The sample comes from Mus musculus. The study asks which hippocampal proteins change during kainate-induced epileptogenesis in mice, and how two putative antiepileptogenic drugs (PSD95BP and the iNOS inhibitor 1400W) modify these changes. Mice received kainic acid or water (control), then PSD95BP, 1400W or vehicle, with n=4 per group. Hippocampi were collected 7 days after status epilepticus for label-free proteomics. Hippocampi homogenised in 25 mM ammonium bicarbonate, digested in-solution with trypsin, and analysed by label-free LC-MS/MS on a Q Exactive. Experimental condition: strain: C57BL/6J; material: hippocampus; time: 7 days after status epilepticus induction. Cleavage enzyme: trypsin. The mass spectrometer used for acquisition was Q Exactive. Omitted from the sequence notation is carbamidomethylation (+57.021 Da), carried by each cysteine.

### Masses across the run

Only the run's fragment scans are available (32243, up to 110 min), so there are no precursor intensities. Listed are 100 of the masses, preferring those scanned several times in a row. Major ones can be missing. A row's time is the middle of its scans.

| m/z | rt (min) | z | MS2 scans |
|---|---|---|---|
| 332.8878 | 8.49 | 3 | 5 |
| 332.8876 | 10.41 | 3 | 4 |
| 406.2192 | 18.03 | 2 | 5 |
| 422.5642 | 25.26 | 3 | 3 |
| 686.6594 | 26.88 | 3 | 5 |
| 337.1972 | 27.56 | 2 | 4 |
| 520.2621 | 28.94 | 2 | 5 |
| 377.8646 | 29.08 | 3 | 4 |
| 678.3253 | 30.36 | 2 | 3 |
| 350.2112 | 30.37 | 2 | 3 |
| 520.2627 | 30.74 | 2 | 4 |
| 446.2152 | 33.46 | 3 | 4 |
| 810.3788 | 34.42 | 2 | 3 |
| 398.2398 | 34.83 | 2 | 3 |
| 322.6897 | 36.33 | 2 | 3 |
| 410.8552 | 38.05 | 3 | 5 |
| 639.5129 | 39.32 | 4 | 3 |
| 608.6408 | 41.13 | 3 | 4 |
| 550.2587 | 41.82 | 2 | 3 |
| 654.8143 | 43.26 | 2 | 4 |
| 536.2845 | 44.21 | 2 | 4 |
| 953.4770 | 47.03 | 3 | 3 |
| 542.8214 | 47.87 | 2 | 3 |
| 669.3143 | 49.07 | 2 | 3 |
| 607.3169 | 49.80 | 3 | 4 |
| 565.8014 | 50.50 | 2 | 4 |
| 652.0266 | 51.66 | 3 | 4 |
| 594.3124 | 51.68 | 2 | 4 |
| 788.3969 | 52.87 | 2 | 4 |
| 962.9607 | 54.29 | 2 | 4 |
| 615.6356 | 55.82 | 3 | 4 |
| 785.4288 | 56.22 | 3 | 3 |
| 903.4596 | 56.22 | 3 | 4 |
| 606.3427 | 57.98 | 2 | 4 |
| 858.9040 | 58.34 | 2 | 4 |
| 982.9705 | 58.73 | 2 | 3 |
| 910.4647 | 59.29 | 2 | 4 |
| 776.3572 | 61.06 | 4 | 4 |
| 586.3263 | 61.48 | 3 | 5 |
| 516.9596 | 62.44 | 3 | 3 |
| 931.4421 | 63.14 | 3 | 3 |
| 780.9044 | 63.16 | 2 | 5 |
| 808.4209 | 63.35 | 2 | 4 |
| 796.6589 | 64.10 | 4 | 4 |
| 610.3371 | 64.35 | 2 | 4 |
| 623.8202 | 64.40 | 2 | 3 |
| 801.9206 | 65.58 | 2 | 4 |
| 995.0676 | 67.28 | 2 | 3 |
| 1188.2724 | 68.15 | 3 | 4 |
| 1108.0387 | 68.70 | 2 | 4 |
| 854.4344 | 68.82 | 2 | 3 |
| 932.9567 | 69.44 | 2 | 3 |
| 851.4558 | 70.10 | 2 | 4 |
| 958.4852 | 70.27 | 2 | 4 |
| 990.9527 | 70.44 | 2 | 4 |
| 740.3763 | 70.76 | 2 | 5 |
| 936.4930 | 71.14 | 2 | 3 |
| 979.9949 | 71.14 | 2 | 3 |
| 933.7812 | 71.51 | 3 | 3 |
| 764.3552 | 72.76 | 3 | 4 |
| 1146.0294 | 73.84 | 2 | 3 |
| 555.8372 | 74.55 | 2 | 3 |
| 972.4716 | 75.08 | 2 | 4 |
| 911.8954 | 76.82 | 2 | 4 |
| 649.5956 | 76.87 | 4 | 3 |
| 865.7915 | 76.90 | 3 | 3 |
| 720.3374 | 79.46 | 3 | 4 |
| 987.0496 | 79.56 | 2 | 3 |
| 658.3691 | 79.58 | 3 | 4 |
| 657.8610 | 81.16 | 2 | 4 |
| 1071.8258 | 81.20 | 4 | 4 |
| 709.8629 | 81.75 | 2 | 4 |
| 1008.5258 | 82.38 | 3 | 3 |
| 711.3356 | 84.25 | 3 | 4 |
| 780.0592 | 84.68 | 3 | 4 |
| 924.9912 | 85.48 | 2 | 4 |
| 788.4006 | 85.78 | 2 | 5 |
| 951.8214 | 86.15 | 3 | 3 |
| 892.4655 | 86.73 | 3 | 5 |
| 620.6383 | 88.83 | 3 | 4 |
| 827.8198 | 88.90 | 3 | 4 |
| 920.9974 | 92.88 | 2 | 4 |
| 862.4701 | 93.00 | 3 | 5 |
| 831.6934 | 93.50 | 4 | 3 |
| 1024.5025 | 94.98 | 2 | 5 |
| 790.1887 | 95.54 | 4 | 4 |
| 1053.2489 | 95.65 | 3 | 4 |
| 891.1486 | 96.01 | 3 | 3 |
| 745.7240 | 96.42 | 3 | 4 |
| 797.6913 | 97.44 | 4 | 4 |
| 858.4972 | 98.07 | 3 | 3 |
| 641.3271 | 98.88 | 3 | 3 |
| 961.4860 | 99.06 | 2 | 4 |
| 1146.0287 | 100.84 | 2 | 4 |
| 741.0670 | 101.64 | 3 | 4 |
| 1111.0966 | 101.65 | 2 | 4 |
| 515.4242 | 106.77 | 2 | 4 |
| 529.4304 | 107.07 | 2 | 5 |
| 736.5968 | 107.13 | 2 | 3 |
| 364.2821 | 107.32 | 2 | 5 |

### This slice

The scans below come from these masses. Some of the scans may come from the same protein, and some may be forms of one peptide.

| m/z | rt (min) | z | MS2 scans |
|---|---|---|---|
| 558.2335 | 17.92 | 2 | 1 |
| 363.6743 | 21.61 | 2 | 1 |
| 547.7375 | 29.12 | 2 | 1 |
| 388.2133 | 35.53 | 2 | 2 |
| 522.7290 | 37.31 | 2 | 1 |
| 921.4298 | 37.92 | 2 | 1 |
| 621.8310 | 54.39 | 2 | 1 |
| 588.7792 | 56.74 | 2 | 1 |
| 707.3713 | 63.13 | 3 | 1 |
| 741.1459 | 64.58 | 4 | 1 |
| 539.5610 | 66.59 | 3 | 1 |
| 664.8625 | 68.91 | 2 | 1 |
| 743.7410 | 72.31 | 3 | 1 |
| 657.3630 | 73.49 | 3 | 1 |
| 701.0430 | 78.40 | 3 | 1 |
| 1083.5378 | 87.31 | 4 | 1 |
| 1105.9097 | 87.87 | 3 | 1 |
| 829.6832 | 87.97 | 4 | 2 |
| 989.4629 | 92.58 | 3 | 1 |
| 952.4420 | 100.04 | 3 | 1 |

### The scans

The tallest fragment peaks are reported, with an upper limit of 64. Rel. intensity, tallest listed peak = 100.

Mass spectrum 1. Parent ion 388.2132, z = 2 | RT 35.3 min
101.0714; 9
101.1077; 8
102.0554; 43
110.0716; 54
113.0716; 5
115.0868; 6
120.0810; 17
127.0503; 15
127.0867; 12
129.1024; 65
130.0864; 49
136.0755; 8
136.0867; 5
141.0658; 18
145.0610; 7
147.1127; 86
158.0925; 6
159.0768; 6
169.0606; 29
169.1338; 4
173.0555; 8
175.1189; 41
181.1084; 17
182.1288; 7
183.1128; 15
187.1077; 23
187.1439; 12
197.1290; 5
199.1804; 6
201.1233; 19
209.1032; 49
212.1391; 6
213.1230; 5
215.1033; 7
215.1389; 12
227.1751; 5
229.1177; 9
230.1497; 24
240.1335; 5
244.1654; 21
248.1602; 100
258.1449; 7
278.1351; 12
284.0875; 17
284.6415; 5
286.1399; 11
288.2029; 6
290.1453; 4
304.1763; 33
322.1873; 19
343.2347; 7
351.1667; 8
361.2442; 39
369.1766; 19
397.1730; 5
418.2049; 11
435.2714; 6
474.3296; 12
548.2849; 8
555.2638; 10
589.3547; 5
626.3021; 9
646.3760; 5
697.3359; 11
Peak identities:
imm. K 101.1077
a1 102.0554
y1-H2O 129.1024
y1-NH3 130.0864
y1 147.1127
a2 159.0768
b2-H2O 169.0606
y2-H2O 230.1497
y2 248.1602
b3-H2O 284.0875
int GDL 286.1399
y3-H2O 343.2347
y3 361.2442
b4-H2O 397.1730
y4 474.3296
y5 589.3547
y6 646.3760
Likeliest peptide: EGDLLTK (prob. 0.99)
Source protein: Cytoplasmic FMR1-interacting protein 2 (Cyfip2, Q5SQX6) (or a close relative)

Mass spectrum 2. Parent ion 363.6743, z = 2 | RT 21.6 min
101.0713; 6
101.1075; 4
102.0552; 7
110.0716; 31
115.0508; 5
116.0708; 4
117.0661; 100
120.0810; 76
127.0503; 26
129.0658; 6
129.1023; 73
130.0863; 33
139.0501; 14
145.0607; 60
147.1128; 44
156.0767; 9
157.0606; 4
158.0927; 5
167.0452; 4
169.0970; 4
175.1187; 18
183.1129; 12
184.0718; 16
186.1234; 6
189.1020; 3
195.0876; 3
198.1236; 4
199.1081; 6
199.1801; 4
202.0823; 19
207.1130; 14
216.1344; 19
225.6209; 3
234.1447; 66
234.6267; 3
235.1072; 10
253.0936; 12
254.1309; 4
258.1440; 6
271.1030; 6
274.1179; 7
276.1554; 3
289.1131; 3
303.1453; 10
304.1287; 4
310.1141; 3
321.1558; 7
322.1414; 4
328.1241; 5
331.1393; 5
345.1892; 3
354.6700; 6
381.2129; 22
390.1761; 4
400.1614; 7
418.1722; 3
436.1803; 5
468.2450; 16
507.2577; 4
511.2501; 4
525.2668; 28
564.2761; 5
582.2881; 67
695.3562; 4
Peak identities:
imm. K 101.1075
int GG 115.0508
a2 117.0661
imm. F 120.0810
b2-H2O 127.0503
y1-H2O 129.1023
y1-NH3 130.0863
b2 145.0607
y1 147.1128
b3-H2O 184.0718
b3 202.0823
int SF-CO 207.1130
y2-H2O 216.1344
y4-H2O++ 225.6209
y2 234.1447
y4++ 234.6267
int SF 235.1072
y5-H2O++ 254.1309
int SGGS 289.1131
int SFS-H2O 304.1287
int SFS 322.1414
b5-H2O 328.1241
precursor-H2O++ 354.6700
y3 381.2129
y4 468.2450
y5-H2O 507.2577
y5 525.2668
y6-H2O 564.2761
y6 582.2881
Likeliest peptide: GSGGSFSK (prob. 0.99)
Source protein: Secretory carrier-associated membrane protein 5 (Scamp5, Q9JKD3)

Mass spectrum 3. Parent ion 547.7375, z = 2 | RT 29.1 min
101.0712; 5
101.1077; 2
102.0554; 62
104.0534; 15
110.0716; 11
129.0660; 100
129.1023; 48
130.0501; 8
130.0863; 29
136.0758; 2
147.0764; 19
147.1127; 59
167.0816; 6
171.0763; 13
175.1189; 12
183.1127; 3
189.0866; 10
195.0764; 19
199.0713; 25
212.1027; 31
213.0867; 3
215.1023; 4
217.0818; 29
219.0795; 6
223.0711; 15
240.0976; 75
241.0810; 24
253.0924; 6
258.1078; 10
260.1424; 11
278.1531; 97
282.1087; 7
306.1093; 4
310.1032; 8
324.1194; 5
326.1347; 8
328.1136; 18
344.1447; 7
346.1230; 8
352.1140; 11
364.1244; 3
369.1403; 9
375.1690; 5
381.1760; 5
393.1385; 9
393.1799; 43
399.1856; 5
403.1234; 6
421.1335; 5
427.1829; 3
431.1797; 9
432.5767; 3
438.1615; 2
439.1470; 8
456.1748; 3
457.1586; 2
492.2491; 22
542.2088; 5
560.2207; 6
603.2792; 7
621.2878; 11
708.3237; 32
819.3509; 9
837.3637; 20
Peak identities:
imm. Q 101.0712
imm. K 101.1077
a1 102.0554
imm. M 104.0534
y1-H2O 129.1023
y1-NH3 130.0863
y1 147.1127
int ES-CO 189.0866
int ES-H2O 199.0713
int VD 215.1023
int ES 217.0818
b2-H2O 240.0976
b2-NH3 241.0810
b2 258.1078
y2-H2O 260.1424
y2 278.1531
int EVD-H2O 326.1347
int ESE-H2O 328.1136
int EVD 344.1447
int ESE 346.1230
b3-H2O 369.1403
y3-H2O 375.1690
y3 393.1799
int SEVD 431.1797
b4-H2O 456.1748
b4-NH3 457.1586
y4 492.2491
y5-H2O 603.2792
y5 621.2878
y6 708.3237
y7-H2O 819.3509
y7 837.3637
Likeliest peptide: EQESEVDMK (prob. 0.99)
Source protein: NADH dehydrogenase [ubiquinone] iron-sulfur protein 8, mitochondrial (Ndufs8, Q8K3J1)

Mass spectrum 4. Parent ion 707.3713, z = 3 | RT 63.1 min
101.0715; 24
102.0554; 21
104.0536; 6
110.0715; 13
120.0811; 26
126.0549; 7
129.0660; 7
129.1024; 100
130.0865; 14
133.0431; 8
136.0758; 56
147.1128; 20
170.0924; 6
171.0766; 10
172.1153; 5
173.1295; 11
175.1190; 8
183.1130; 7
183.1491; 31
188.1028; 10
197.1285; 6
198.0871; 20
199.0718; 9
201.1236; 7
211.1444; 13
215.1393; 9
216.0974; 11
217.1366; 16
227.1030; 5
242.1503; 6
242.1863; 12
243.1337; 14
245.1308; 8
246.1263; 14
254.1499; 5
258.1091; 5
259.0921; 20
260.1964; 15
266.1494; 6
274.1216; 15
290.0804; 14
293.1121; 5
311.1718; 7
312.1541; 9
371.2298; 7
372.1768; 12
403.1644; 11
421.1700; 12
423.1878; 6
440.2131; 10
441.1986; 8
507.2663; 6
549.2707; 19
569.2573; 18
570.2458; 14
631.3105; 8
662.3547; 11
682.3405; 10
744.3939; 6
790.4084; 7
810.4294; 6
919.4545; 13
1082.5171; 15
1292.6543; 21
Peak identities:
a1 101.0715
imm. E 102.0554
y1-H2O 129.1024
y1-NH3 130.0865
imm. C(cam) 133.0431
imm. Y 136.0758
y1 147.1128
int SL-CO 173.1295
int SL-H2O 183.1130
int PI-CO 183.1491
a2 188.1028
b2-H2O 198.0871
b2-NH3 199.0718
int SL 201.1236
int PI 211.1444
int LE-CO 215.1393
b2 216.0974
int QI 242.1503
y2-H2O 242.1863
int LE 243.1337
int IC-CO 246.1263
int EQ 258.1091
int EE 259.0921
y2 260.1964
int IC 274.1216
int CE 290.0804
int YE 293.1121
b3-H2O 311.1718
b3-NH3 312.1541
y3-H2O 371.2298
int LEE 372.1768
int ICE 403.1644
int YEQ 421.1700
b4-H2O 440.2131
b4-NH3 441.1986
y4 549.2707
b5-H2O 569.2573
b5-NH3 570.2458
int PIYEQ 631.3105
y5 662.3547
b6-H2O 682.3405
int PIYEQI 744.3939
y6 790.4084
b7-H2O 810.4294
y7 919.4545
y8 1082.5171
y10 1292.6543
Likeliest peptide: QSLEELKPIYEQICEIK (prob. 0.99)
Source protein: GTP-binding protein Di-Ras2 (Diras2, Q5PR73)

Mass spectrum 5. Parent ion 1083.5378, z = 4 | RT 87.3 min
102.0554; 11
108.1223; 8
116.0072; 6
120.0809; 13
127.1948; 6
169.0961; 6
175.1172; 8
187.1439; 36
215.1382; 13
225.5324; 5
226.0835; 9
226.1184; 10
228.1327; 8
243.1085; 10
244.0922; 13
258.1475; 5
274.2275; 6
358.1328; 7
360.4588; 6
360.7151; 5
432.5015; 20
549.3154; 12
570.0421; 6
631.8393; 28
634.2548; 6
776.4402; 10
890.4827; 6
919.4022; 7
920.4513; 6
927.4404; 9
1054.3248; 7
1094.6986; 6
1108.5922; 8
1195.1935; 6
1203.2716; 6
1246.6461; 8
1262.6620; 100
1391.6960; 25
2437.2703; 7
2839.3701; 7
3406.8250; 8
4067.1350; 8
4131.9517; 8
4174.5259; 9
Peak identities:
imm. E 102.0554
imm. F 120.0809
y1 175.1172
a2 187.1439
b2 215.1382
int PGA 226.1184
int LN 228.1327
int NQ 243.1085
int QD 244.0922
int NQD 358.1328
y4 549.3154
y11++ 631.8393
y6 776.4402
y7 890.4827
b8 919.4022
b16-H2O++ 927.4404
y9 1108.5922
y11 1262.6620
y12 1391.6960
Likeliest peptide: TLNQDEFASFPHLEELELNENIVSAVEPGAFNNLFNLR (prob. 0.60); or another sequence or form (prob. 0.40)
Source protein: Leucine-rich repeat and immunoglobulin-like domain-containing nogo receptor-interacting protein 1 (Lingo1, Q9D1T0), if the peptide is right

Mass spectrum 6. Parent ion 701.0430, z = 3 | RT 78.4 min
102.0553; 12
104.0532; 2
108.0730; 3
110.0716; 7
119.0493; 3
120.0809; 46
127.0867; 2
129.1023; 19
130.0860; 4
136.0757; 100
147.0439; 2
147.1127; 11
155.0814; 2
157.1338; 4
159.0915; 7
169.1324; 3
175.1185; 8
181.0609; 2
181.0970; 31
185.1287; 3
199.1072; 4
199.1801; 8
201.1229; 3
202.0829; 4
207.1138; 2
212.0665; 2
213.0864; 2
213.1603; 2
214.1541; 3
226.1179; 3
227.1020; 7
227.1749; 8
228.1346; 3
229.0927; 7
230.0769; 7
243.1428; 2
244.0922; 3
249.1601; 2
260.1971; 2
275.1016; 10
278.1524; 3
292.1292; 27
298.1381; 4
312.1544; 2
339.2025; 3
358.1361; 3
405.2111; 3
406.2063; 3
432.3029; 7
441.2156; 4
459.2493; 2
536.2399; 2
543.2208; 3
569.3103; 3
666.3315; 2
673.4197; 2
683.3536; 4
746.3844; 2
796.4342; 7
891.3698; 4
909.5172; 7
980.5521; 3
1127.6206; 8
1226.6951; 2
Peak identities:
imm. E 102.0553
imm. M 104.0532
imm. F 120.0809
y1-H2O 129.1023
y1-NH3 130.0860
imm. Y 136.0757
y1 147.1127
int AI-CO 157.1338
int AI 185.1287
int IL-CO 199.1801
int IL 227.1749
int LN 228.1346
int NN 229.0927
int NK 243.1428
int NE 244.0922
b2-NH3 275.1016
y2 278.1524
b2 292.1292
int NNE 358.1361
b3 405.2111
int NKY 406.2063
y3 441.2156
y4 569.3103
y5-NH3 666.3315
y5 683.3536
b6 746.3844
y6 796.4342
y7 909.5172
y8 980.5521
y9 1127.6206
y10 1226.6951
Likeliest peptide: YQILNNEVFAILNKYMK (prob. 0.99)
Source protein: Cytoplasmic FMR1-interacting protein 2 (Cyfip2, Q5SQX6)

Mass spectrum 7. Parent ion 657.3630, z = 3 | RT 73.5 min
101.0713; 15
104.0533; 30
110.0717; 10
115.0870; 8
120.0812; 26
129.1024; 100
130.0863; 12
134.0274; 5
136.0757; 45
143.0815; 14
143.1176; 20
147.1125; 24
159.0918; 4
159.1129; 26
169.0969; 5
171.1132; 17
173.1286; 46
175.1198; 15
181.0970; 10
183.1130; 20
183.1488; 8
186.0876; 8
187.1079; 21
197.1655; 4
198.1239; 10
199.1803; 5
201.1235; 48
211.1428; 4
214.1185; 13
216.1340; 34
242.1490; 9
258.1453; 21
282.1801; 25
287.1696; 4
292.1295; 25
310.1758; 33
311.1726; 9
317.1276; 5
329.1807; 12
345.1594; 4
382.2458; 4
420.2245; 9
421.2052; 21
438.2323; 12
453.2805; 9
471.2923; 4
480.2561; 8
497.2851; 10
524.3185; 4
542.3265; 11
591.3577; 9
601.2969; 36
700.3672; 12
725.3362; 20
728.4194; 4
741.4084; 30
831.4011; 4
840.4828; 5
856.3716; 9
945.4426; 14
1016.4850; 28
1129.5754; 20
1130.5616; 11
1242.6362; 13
Peak identities:
imm. Q 101.0713
imm. M 104.0533
int AA-CO 115.0870
y1-H2O 129.1024
y1-NH3 130.0863
imm. Y 136.0757
int AA 143.0815
int VA-CO 143.1176
y1 147.1125
int SV-CO 159.1129
int SV-H2O 169.0969
int VA 171.1132
a2 173.1286
b2-H2O 183.1130
int AN 186.0876
int SV 187.1079
int SK-H2O 198.1239
b2 201.1235
int AAA 214.1185
int SK 216.1340
int VAA 242.1490
int SVA 258.1453
b3-H2O 282.1801
int ASK 287.1696
int YQ 292.1295
y2 310.1758
int ANM 317.1276
int SVAA 329.1807
int NMV 345.1594
y3-H2O 420.2245
y3-NH3 421.2052
y3 438.2323
y4 601.2969
y5 700.3672
b8 728.4194
y6 831.4011
y7 945.4426
y8 1016.4850
y9 1129.5754
y10 1242.6362
Likeliest peptide: ISVAAASKLLANMVYQYK (prob. 0.99)
Source protein: Proteasome subunit beta type-5 (Psmb5, O55234)

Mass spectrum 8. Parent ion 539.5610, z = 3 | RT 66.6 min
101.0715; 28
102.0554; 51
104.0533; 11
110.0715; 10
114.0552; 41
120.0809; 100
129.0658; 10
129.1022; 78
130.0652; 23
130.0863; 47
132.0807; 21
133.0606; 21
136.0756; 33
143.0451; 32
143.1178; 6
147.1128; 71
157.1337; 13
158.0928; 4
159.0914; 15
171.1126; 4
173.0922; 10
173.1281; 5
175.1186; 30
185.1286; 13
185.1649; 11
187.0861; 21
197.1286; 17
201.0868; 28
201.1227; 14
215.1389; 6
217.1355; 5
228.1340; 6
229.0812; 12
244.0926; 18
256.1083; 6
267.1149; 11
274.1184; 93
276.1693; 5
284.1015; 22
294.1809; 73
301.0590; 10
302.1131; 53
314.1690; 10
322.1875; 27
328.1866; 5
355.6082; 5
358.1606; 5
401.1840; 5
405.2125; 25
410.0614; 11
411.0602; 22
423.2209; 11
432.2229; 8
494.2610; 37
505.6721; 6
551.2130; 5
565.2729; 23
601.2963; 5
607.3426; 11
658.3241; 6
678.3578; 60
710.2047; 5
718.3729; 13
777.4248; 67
Peak identities: no assignments
Likeliest peptide: no peptide assigned

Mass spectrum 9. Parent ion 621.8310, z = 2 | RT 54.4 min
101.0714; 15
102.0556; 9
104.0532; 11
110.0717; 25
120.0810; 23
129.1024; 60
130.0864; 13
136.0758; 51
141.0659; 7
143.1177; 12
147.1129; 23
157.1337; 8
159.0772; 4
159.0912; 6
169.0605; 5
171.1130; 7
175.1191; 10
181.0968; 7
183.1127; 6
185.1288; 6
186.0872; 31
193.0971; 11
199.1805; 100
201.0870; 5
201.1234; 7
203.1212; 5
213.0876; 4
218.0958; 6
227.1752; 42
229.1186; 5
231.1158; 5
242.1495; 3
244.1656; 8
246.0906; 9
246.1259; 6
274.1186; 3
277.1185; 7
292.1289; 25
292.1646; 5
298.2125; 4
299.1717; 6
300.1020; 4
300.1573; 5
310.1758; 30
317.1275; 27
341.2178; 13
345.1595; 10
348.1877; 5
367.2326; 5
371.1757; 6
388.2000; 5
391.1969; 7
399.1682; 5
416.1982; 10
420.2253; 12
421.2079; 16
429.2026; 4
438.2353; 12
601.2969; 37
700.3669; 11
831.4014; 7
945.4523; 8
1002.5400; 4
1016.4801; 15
Against scan 7, the neutral mass is about 727.42 Da lighter. Recurring here: scan 7's y1, y2, y3, y4, y5, y6, y7 and y8.
Peak identities:
imm. Q 101.0714
imm. M 104.0532
y1-H2O 129.1024
y1-NH3 130.0864
imm. Y 136.0758
y1 147.1129
int LA-CO 157.1337
int LA 185.1288
int AN 186.0872
a2 199.1805
int MV-CO 203.1212
int NM-CO 218.0958
b2 227.1752
int MV 231.1158
int NM 246.0906
int YQ 292.1289
y2-H2O 292.1646
b3 298.2125
int LAN 299.1717
y2 310.1758
int ANM 317.1275
int NMV 345.1595
int VYQ 391.1969
int ANMV 416.1982
y3-H2O 420.2253
y3-NH3 421.2079
y3 438.2353
y4 601.2969
y5 700.3669
y6 831.4014
y7 945.4523
y8 1016.4801
Likeliest peptide: LLANMVYQYK (prob. 0.99)
Source protein: Proteasome subunit beta type-5 (Psmb5, O55234)

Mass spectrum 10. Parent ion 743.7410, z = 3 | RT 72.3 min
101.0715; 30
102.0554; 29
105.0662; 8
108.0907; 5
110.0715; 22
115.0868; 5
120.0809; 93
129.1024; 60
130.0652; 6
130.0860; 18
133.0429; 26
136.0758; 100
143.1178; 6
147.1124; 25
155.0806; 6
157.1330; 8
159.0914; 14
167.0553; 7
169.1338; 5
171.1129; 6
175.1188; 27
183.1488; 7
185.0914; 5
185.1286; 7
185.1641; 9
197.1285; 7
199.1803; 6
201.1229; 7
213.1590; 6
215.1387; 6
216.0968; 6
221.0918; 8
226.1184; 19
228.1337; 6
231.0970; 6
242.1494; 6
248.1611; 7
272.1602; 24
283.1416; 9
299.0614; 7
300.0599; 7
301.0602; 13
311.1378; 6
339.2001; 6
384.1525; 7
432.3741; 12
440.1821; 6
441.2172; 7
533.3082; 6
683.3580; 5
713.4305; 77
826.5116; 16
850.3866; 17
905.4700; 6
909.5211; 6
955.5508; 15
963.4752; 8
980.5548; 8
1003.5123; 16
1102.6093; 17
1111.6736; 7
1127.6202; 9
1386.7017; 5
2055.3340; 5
Against scan 6, this peptide measures about 128.09 Da heavier. Shared peaks include that scan's y1, y3, y5, y7, y8 and y9. Shifted by that mass: scan 6's b3 to 533.3082 (b4 here).
Peak identities:
imm. Q 101.0715
imm. E 102.0554
imm. F 120.0809
y1-H2O 129.1024
y1-NH3 130.0860
imm. Y 136.0758
y1 147.1124
y3 441.2172
b4 533.3082
y5 683.3580
y7 909.5211
y8 980.5548
b8 1003.5123
b9 1102.6093
y9 1127.6202
Likeliest peptide: KYQILNNEVFAILNKYMK (prob. 0.90)
Source protein: Cytoplasmic FMR1-interacting protein 2 (Cyfip2, Q5SQX6)

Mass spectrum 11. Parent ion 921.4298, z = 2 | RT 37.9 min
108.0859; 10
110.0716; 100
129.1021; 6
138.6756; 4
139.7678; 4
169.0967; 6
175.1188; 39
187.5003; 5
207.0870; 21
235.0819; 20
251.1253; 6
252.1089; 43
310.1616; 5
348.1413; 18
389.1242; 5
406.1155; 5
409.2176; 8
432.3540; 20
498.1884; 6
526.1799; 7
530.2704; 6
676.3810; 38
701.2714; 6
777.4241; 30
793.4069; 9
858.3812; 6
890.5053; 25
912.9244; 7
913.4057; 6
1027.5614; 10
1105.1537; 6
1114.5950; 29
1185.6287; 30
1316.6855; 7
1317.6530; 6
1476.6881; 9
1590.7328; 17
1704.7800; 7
Peak identities:
imm. H 110.0716
int PA 169.0967
y1 175.1188
b2-NH3 235.0819
b2 252.1089
b3-H2O 348.1413
int NNC 389.1242
y3 409.2176
a4 498.1884
b4 526.1799
y6 676.3810
y7 777.4241
y8 890.5053
precursor-NH3++ 912.9244
y9 1027.5614
y10 1114.5950
y11 1185.6287
y12 1316.6855
y13 1476.6881
y14 1590.7328
y15 1704.7800
Likeliest peptide: HNNCMASHLTPAVYAR (prob. 0.99)
Source protein: Creatine kinase U-type, mitochondrial (Ckmt1, P30275)

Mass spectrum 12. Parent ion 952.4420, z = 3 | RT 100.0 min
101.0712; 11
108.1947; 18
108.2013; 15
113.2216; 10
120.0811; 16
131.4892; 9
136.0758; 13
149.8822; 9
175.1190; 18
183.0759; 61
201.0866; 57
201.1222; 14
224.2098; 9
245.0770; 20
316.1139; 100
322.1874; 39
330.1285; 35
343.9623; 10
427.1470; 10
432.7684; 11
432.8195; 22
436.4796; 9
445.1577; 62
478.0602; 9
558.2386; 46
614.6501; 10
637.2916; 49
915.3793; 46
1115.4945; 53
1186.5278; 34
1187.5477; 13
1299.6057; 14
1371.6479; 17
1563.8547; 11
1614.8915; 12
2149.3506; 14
Peak identities:
imm. Q 101.0712
imm. F 120.0811
imm. Y 136.0758
y1 175.1190
b2-H2O 183.0759
b2 201.0866
int SI 201.1222
int ED 245.0770
int AED 316.1139
y2 322.1874
b3 330.1285
b4-H2O 427.1470
b4 445.1577
b5 558.2386
y5 637.2916
y7 915.3793
y9 1115.4945
y10 1186.5278
y11 1299.6057
Likeliest peptide: (ac)-SAEDLEAQEDELLALASIYDADEFR (prob. 0.90)
Source protein: E3 ubiquitin-protein ligase RNF14 (Rnf14, Q9JI90)

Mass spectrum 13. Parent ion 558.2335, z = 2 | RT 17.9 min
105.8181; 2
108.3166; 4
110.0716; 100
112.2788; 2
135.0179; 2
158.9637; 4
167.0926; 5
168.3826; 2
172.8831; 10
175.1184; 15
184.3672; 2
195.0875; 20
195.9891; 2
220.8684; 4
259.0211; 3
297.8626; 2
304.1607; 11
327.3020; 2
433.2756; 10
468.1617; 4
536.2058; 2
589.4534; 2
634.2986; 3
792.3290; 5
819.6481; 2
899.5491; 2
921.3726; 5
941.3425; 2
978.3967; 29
Peak identities:
imm. H 110.0716
a2 167.0926
y1 175.1184
b2 195.0875
y2 304.1607
b5-H2O 536.2058
y6 792.3290
y7 921.3726
b8 941.3425
y8 978.3967
Likeliest peptide: HGEETEEER (prob. 0.99)
Source protein: Secretogranin-1 (Chgb, P16014)

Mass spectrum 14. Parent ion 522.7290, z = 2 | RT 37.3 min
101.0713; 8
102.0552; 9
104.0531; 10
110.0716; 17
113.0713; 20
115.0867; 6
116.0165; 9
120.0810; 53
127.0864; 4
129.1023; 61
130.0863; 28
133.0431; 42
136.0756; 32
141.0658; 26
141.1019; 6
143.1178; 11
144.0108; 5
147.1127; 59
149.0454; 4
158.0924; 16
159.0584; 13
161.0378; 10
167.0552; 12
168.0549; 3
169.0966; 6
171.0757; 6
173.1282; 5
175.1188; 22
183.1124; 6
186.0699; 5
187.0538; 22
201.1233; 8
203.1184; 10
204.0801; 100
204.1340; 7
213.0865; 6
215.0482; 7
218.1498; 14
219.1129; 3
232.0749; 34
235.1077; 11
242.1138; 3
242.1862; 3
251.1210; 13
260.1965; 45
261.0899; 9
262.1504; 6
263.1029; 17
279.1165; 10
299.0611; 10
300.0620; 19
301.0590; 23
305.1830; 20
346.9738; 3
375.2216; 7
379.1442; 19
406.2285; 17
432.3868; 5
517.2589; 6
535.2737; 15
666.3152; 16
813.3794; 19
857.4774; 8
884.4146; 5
Peak identities:
imm. E 102.0552
imm. M 104.0531
imm. F 120.0810
y1-H2O 129.1023
y1-NH3 130.0863
a1 133.0431
y1 147.1127
y2-NH3 201.1233
a2 204.0801
y2 218.1498
int AF 219.1129
b2 232.0749
int FM-CO 251.1210
int ME 261.0899
int FM 279.1165
y3 305.1830
b3 379.1442
y4 406.2285
y5-H2O 517.2589
y5 535.2737
y6 666.3152
y7 813.3794
y8 884.4146
Likeliest peptide: CAFMETSAK (prob. 0.99)
Source protein: GTP-binding protein Di-Ras2 (Diras2, Q5PR73) (or a close relative)

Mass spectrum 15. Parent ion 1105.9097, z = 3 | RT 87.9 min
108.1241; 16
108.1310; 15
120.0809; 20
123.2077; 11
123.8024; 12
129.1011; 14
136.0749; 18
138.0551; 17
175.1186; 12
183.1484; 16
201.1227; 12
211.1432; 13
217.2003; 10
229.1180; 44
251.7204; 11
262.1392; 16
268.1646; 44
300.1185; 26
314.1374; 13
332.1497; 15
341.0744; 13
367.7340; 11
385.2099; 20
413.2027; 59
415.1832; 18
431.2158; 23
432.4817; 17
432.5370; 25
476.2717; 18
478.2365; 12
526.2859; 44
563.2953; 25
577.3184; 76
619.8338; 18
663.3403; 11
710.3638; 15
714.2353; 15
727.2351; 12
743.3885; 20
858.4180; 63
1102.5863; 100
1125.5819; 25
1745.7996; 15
Peak identities:
imm. F 120.0809
y1-H2O 129.1011
int PL-CO 183.1484
int LD-CO 201.1227
int PL 211.1432
int LD 229.1180
y2 262.1392
int PLG 268.1646
int PSD 300.1185
b3-H2O 314.1374
b3 332.1497
b4-H2O 413.2027
int LDAD 415.1832
b4 431.2158
y4 476.2717
b9++ 478.2365
int PSDLI 526.2859
b11++ 563.2953
y5 577.3184
b12++ 619.8338
b7 743.3885
b8 858.4180
y10 1102.5863
b11 1125.5819
Likeliest peptide: GHHVAQLDPLGILDADLDSFVPSDLITTIDK (prob. 0.90)
Source protein: 2-oxoglutarate dehydrogenase-like, mitochondrial (Ogdhl, B2RXT3)

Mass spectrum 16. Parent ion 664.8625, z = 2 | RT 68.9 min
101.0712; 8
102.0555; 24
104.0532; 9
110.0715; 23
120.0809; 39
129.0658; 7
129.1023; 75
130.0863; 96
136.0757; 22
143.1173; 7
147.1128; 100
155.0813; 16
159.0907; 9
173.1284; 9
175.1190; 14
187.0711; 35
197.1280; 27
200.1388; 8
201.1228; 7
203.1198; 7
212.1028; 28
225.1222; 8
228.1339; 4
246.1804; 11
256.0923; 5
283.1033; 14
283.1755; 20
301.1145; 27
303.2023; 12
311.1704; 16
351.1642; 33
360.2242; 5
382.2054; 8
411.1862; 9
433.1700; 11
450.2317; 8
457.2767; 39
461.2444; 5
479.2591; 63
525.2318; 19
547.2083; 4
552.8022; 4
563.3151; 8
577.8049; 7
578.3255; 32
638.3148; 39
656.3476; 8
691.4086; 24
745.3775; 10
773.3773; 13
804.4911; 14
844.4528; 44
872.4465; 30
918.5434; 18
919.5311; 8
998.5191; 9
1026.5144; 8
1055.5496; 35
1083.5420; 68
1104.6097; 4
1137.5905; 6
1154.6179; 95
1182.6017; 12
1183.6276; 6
Peak identities: no assignments
Likeliest peptide: no peptide assigned

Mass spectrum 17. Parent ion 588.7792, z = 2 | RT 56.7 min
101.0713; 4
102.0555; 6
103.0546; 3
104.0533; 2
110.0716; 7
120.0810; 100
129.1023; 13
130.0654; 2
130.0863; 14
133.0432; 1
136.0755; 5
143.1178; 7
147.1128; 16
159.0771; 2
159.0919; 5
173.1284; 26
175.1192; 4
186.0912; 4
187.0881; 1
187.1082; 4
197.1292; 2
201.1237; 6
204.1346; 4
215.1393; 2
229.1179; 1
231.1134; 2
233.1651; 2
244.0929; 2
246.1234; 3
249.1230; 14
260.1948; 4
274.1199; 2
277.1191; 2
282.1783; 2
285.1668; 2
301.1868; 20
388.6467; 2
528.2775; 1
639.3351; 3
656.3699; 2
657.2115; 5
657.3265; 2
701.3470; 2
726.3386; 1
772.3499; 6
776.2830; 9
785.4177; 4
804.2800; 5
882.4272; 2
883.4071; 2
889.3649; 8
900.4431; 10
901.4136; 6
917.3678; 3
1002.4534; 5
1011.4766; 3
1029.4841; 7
Peak identities:
imm. E 102.0555
imm. F 120.0810
y1-H2O 129.1023
y1-NH3 130.0863
y1 147.1128
a2 249.1230
y2 260.1948
b2 277.1191
b5 657.2115
a6 776.2830
y6 785.4177
b6 804.2800
y7-H2O 882.4272
a7 889.3649
y7 900.4431
b7 917.3678
y8-H2O 1011.4766
y8 1029.4841
Likeliest peptide: FEDENFILK with a sodium ion in place of a proton (+21.982 Da) (unlocalised) (prob. 0.90)
Source protein: Peptidyl-prolyl cis-trans isomerase A (Ppia, P17742)

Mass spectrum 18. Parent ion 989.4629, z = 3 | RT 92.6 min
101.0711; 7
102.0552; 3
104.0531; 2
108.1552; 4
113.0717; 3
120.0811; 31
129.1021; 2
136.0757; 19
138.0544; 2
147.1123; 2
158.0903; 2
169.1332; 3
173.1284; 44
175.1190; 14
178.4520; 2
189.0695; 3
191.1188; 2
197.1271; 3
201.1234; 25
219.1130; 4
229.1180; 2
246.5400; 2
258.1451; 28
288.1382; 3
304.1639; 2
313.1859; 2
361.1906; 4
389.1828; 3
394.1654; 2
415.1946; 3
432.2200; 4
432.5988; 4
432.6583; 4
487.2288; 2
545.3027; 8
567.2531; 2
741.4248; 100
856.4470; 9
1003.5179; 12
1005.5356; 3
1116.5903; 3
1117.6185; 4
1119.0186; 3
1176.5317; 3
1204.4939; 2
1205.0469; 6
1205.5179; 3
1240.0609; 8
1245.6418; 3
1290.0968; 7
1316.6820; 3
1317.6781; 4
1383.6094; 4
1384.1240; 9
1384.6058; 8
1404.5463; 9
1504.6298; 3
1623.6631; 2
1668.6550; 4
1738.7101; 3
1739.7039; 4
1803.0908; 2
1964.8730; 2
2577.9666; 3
Peak identities:
imm. Q 101.0711
imm. E 102.0552
imm. M 104.0531
imm. F 120.0811
imm. Y 136.0757
y1-NH3 158.0903
int PV-CO 169.1332
a2 173.1284
y1 175.1190
int GM 189.0695
int FA-CO 191.1188
int PV 197.1271
b2 201.1234
int FA 219.1130
int EV 229.1180
b3 258.1451
int VGM 288.1382
y2 304.1639
a4 361.1906
b4 389.1828
y3-NH3 415.1946
y3 432.2200
y4 545.3027
y6 741.4248
y7 856.4470
y8 1003.5179
y9 1116.5903
y21++ 1240.0609
y10 1245.6418
y11 1316.6820
y11 isotope 1317.6781
y24++ 1383.6094
b13 1404.5463
Likeliest peptide: TVGMVAGDEETYEVFAELFDPVIQER with a sodium ion in place of a proton (+21.982 Da) (unlocalised) (prob. 0.90)
Source protein: Creatine kinase U-type, mitochondrial (Ckmt1, P30275)

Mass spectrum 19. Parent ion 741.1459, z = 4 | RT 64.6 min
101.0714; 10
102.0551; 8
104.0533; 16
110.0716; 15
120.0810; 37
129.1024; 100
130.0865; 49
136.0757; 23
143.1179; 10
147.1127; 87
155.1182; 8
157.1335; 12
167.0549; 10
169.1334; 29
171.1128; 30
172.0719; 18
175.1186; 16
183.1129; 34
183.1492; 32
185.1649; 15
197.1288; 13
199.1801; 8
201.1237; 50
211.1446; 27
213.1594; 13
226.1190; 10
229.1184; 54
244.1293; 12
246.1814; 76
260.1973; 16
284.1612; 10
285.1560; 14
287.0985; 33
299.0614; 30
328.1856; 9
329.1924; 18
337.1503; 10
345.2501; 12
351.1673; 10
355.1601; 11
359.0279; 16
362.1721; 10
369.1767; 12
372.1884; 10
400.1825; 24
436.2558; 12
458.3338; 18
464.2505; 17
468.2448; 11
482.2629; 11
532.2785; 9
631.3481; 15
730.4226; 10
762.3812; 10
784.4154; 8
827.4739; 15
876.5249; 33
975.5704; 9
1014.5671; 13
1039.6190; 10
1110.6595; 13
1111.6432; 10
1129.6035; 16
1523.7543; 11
Peak identities:
imm. F 120.0810
y1-H2O 129.1024
y1-NH3 130.0865
imm. Y 136.0757
y1 147.1127
a2 201.1237
b2 229.1184
y2 246.1814
int PVS 284.1612
int GNL 285.1560
int DGN 287.0985
int VDL 328.1856
y3 345.2501
int PYT 362.1721
a4 372.1884
b4 400.1825
y4 458.3338
y14++ 762.3812
y8 876.5249
y14 1523.7543
Likeliest peptide: IDGNLVIRPYTPVSSDDDKGFVDLVVK (prob. 0.90)
Source protein: NADH-cytochrome b5 reductase 3 (Cyb5r3, Q9DCN2)

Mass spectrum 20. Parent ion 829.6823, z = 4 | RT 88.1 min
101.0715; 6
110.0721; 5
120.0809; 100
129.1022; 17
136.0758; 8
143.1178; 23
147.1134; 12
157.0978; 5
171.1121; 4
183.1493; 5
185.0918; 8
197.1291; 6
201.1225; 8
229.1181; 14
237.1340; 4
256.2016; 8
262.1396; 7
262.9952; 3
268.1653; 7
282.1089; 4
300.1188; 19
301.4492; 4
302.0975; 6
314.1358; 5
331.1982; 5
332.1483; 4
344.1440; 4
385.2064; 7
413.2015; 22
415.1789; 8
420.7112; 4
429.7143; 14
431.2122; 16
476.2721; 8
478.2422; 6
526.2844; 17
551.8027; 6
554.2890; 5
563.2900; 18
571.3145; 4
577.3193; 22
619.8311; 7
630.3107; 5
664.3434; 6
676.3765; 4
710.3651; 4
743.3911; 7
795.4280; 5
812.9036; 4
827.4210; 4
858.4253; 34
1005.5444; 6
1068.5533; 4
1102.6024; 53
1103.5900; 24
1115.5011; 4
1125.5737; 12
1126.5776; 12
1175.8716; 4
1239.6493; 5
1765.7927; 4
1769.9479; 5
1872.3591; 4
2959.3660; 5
Same neutral mass as scan 15, in a different charge state and at about the same time. Recurring here: scan 15's b9++, b11, b11++, b12++, y2, y4, y5 and y10.
Peak identities:
imm. Q 101.0715
imm. H 110.0721
imm. F 120.0809
y1-H2O 129.1022
int VA-CO 143.1178
y1 147.1134
int PS-CO 157.0978
int VA 171.1121
int PS 185.0918
int VP 197.1291
int LD-CO 201.1225
int LD 229.1181
int HV 237.1340
y2 262.1396
int PLG 268.1653
int PSD-H2O 282.1089
int PSD 300.1188
int DAD 302.0975
b3-H2O 314.1358
b3 332.1483
int DLD 344.1440
b4-H2O 413.2015
int LDAD 415.1789
b8-H2O++ 420.7112
b8++ 429.7143
b4 431.2122
y4 476.2721
b9++ 478.2422
int PSDLI 526.2844
y10++ 551.8027
b11-H2O++ 554.2890
b11++ 563.2900
y5 577.3193
b12++ 619.8311
b6 630.3107
b13++ 676.3765
b7 743.3911
b8 858.4253
y9 1005.5444
b10 1068.5533
y10 1102.6024
b11 1125.5737
b11 isotope 1126.5776
Likeliest peptide: GHHVAQLDPLGILDADLDSFVPSDLITTIDK (prob. 0.99)
Source protein: 2-oxoglutarate dehydrogenase-like, mitochondrial (Ogdhl, B2RXT3)

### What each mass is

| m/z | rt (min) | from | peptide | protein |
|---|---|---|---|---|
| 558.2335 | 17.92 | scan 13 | HGEETEEER | Chgb |
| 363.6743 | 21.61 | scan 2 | GSGGSFSK | Scamp5 |
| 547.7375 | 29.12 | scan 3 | EQESEVDMK | Ndufs8 |
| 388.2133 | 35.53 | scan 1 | EGDLLTK | Cyfip2 (or a close relative) |
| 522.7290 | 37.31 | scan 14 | CAFMETSAK | Diras2 (or a close relative) |
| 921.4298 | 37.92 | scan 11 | HNNCMASHLTPAVYAR | Ckmt1 |
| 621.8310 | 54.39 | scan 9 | LLANMVYQYK | Psmb5 |
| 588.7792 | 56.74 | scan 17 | FEDENFILK with a sodium ion in place of a proton (+21.982 Da) (unlocalised) | Ppia |
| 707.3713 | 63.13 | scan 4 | QSLEELKPIYEQICEIK | Diras2 |
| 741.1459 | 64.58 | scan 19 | IDGNLVIRPYTPVSSDDDKGFVDLVVK | Cyb5r3 |
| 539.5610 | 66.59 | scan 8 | unlabelled | - |
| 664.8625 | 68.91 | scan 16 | unlabelled | - |
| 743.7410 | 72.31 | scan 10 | KYQILNNEVFAILNKYMK | Cyfip2 |
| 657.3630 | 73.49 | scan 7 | ISVAAASKLLANMVYQYK | Psmb5 |
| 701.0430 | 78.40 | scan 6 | YQILNNEVFAILNKYMK | Cyfip2 |
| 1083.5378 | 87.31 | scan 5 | TLNQDEFASFPHLEELELNENIVSAVEPGAFNNLFNLR (uncertain) | Lingo1, if the peptide is right |
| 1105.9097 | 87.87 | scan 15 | GHHVAQLDPLGILDADLDSFVPSDLITTIDK | Ogdhl |
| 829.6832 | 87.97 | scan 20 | GHHVAQLDPLGILDADLDSFVPSDLITTIDK | Ogdhl |
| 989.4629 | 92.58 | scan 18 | TVGMVAGDEETYEVFAELFDPVIQER with a sodium ion in place of a proton (+21.982 Da) (unlocalised) | Ckmt1 |
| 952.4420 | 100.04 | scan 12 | (ac)-SAEDLEAQEDELLALASIYDADEFR | Rnf14 |

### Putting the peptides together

- Scans 1, 6 and 10: 3 peptides of Cytoplasmic FMR1-interacting protein 2 (Cyfip2, Q5SQX6). These scans cover residues 1076-1082 and 1209-1226 of its 1253 residues. 1 of the peptides could also come from a close relative.
- Scans 4 and 14: 2 peptides of GTP-binding protein Di-Ras2 (Diras2, Q5PR73). These scans cover residues 92-108 and 145-153 of its 199 residues. 1 of the peptides could also come from a close relative.
- Scans 7 and 9: 2 peptides of Proteasome subunit beta type-5 (Psmb5, O55234). These scans cover residues 133-150 of its 264 residues.
- Scans 11 and 18: 2 peptides of Creatine kinase U-type, mitochondrial (Ckmt1, P30275). These scans cover residues 60-75 and 105-130 of its 418 residues.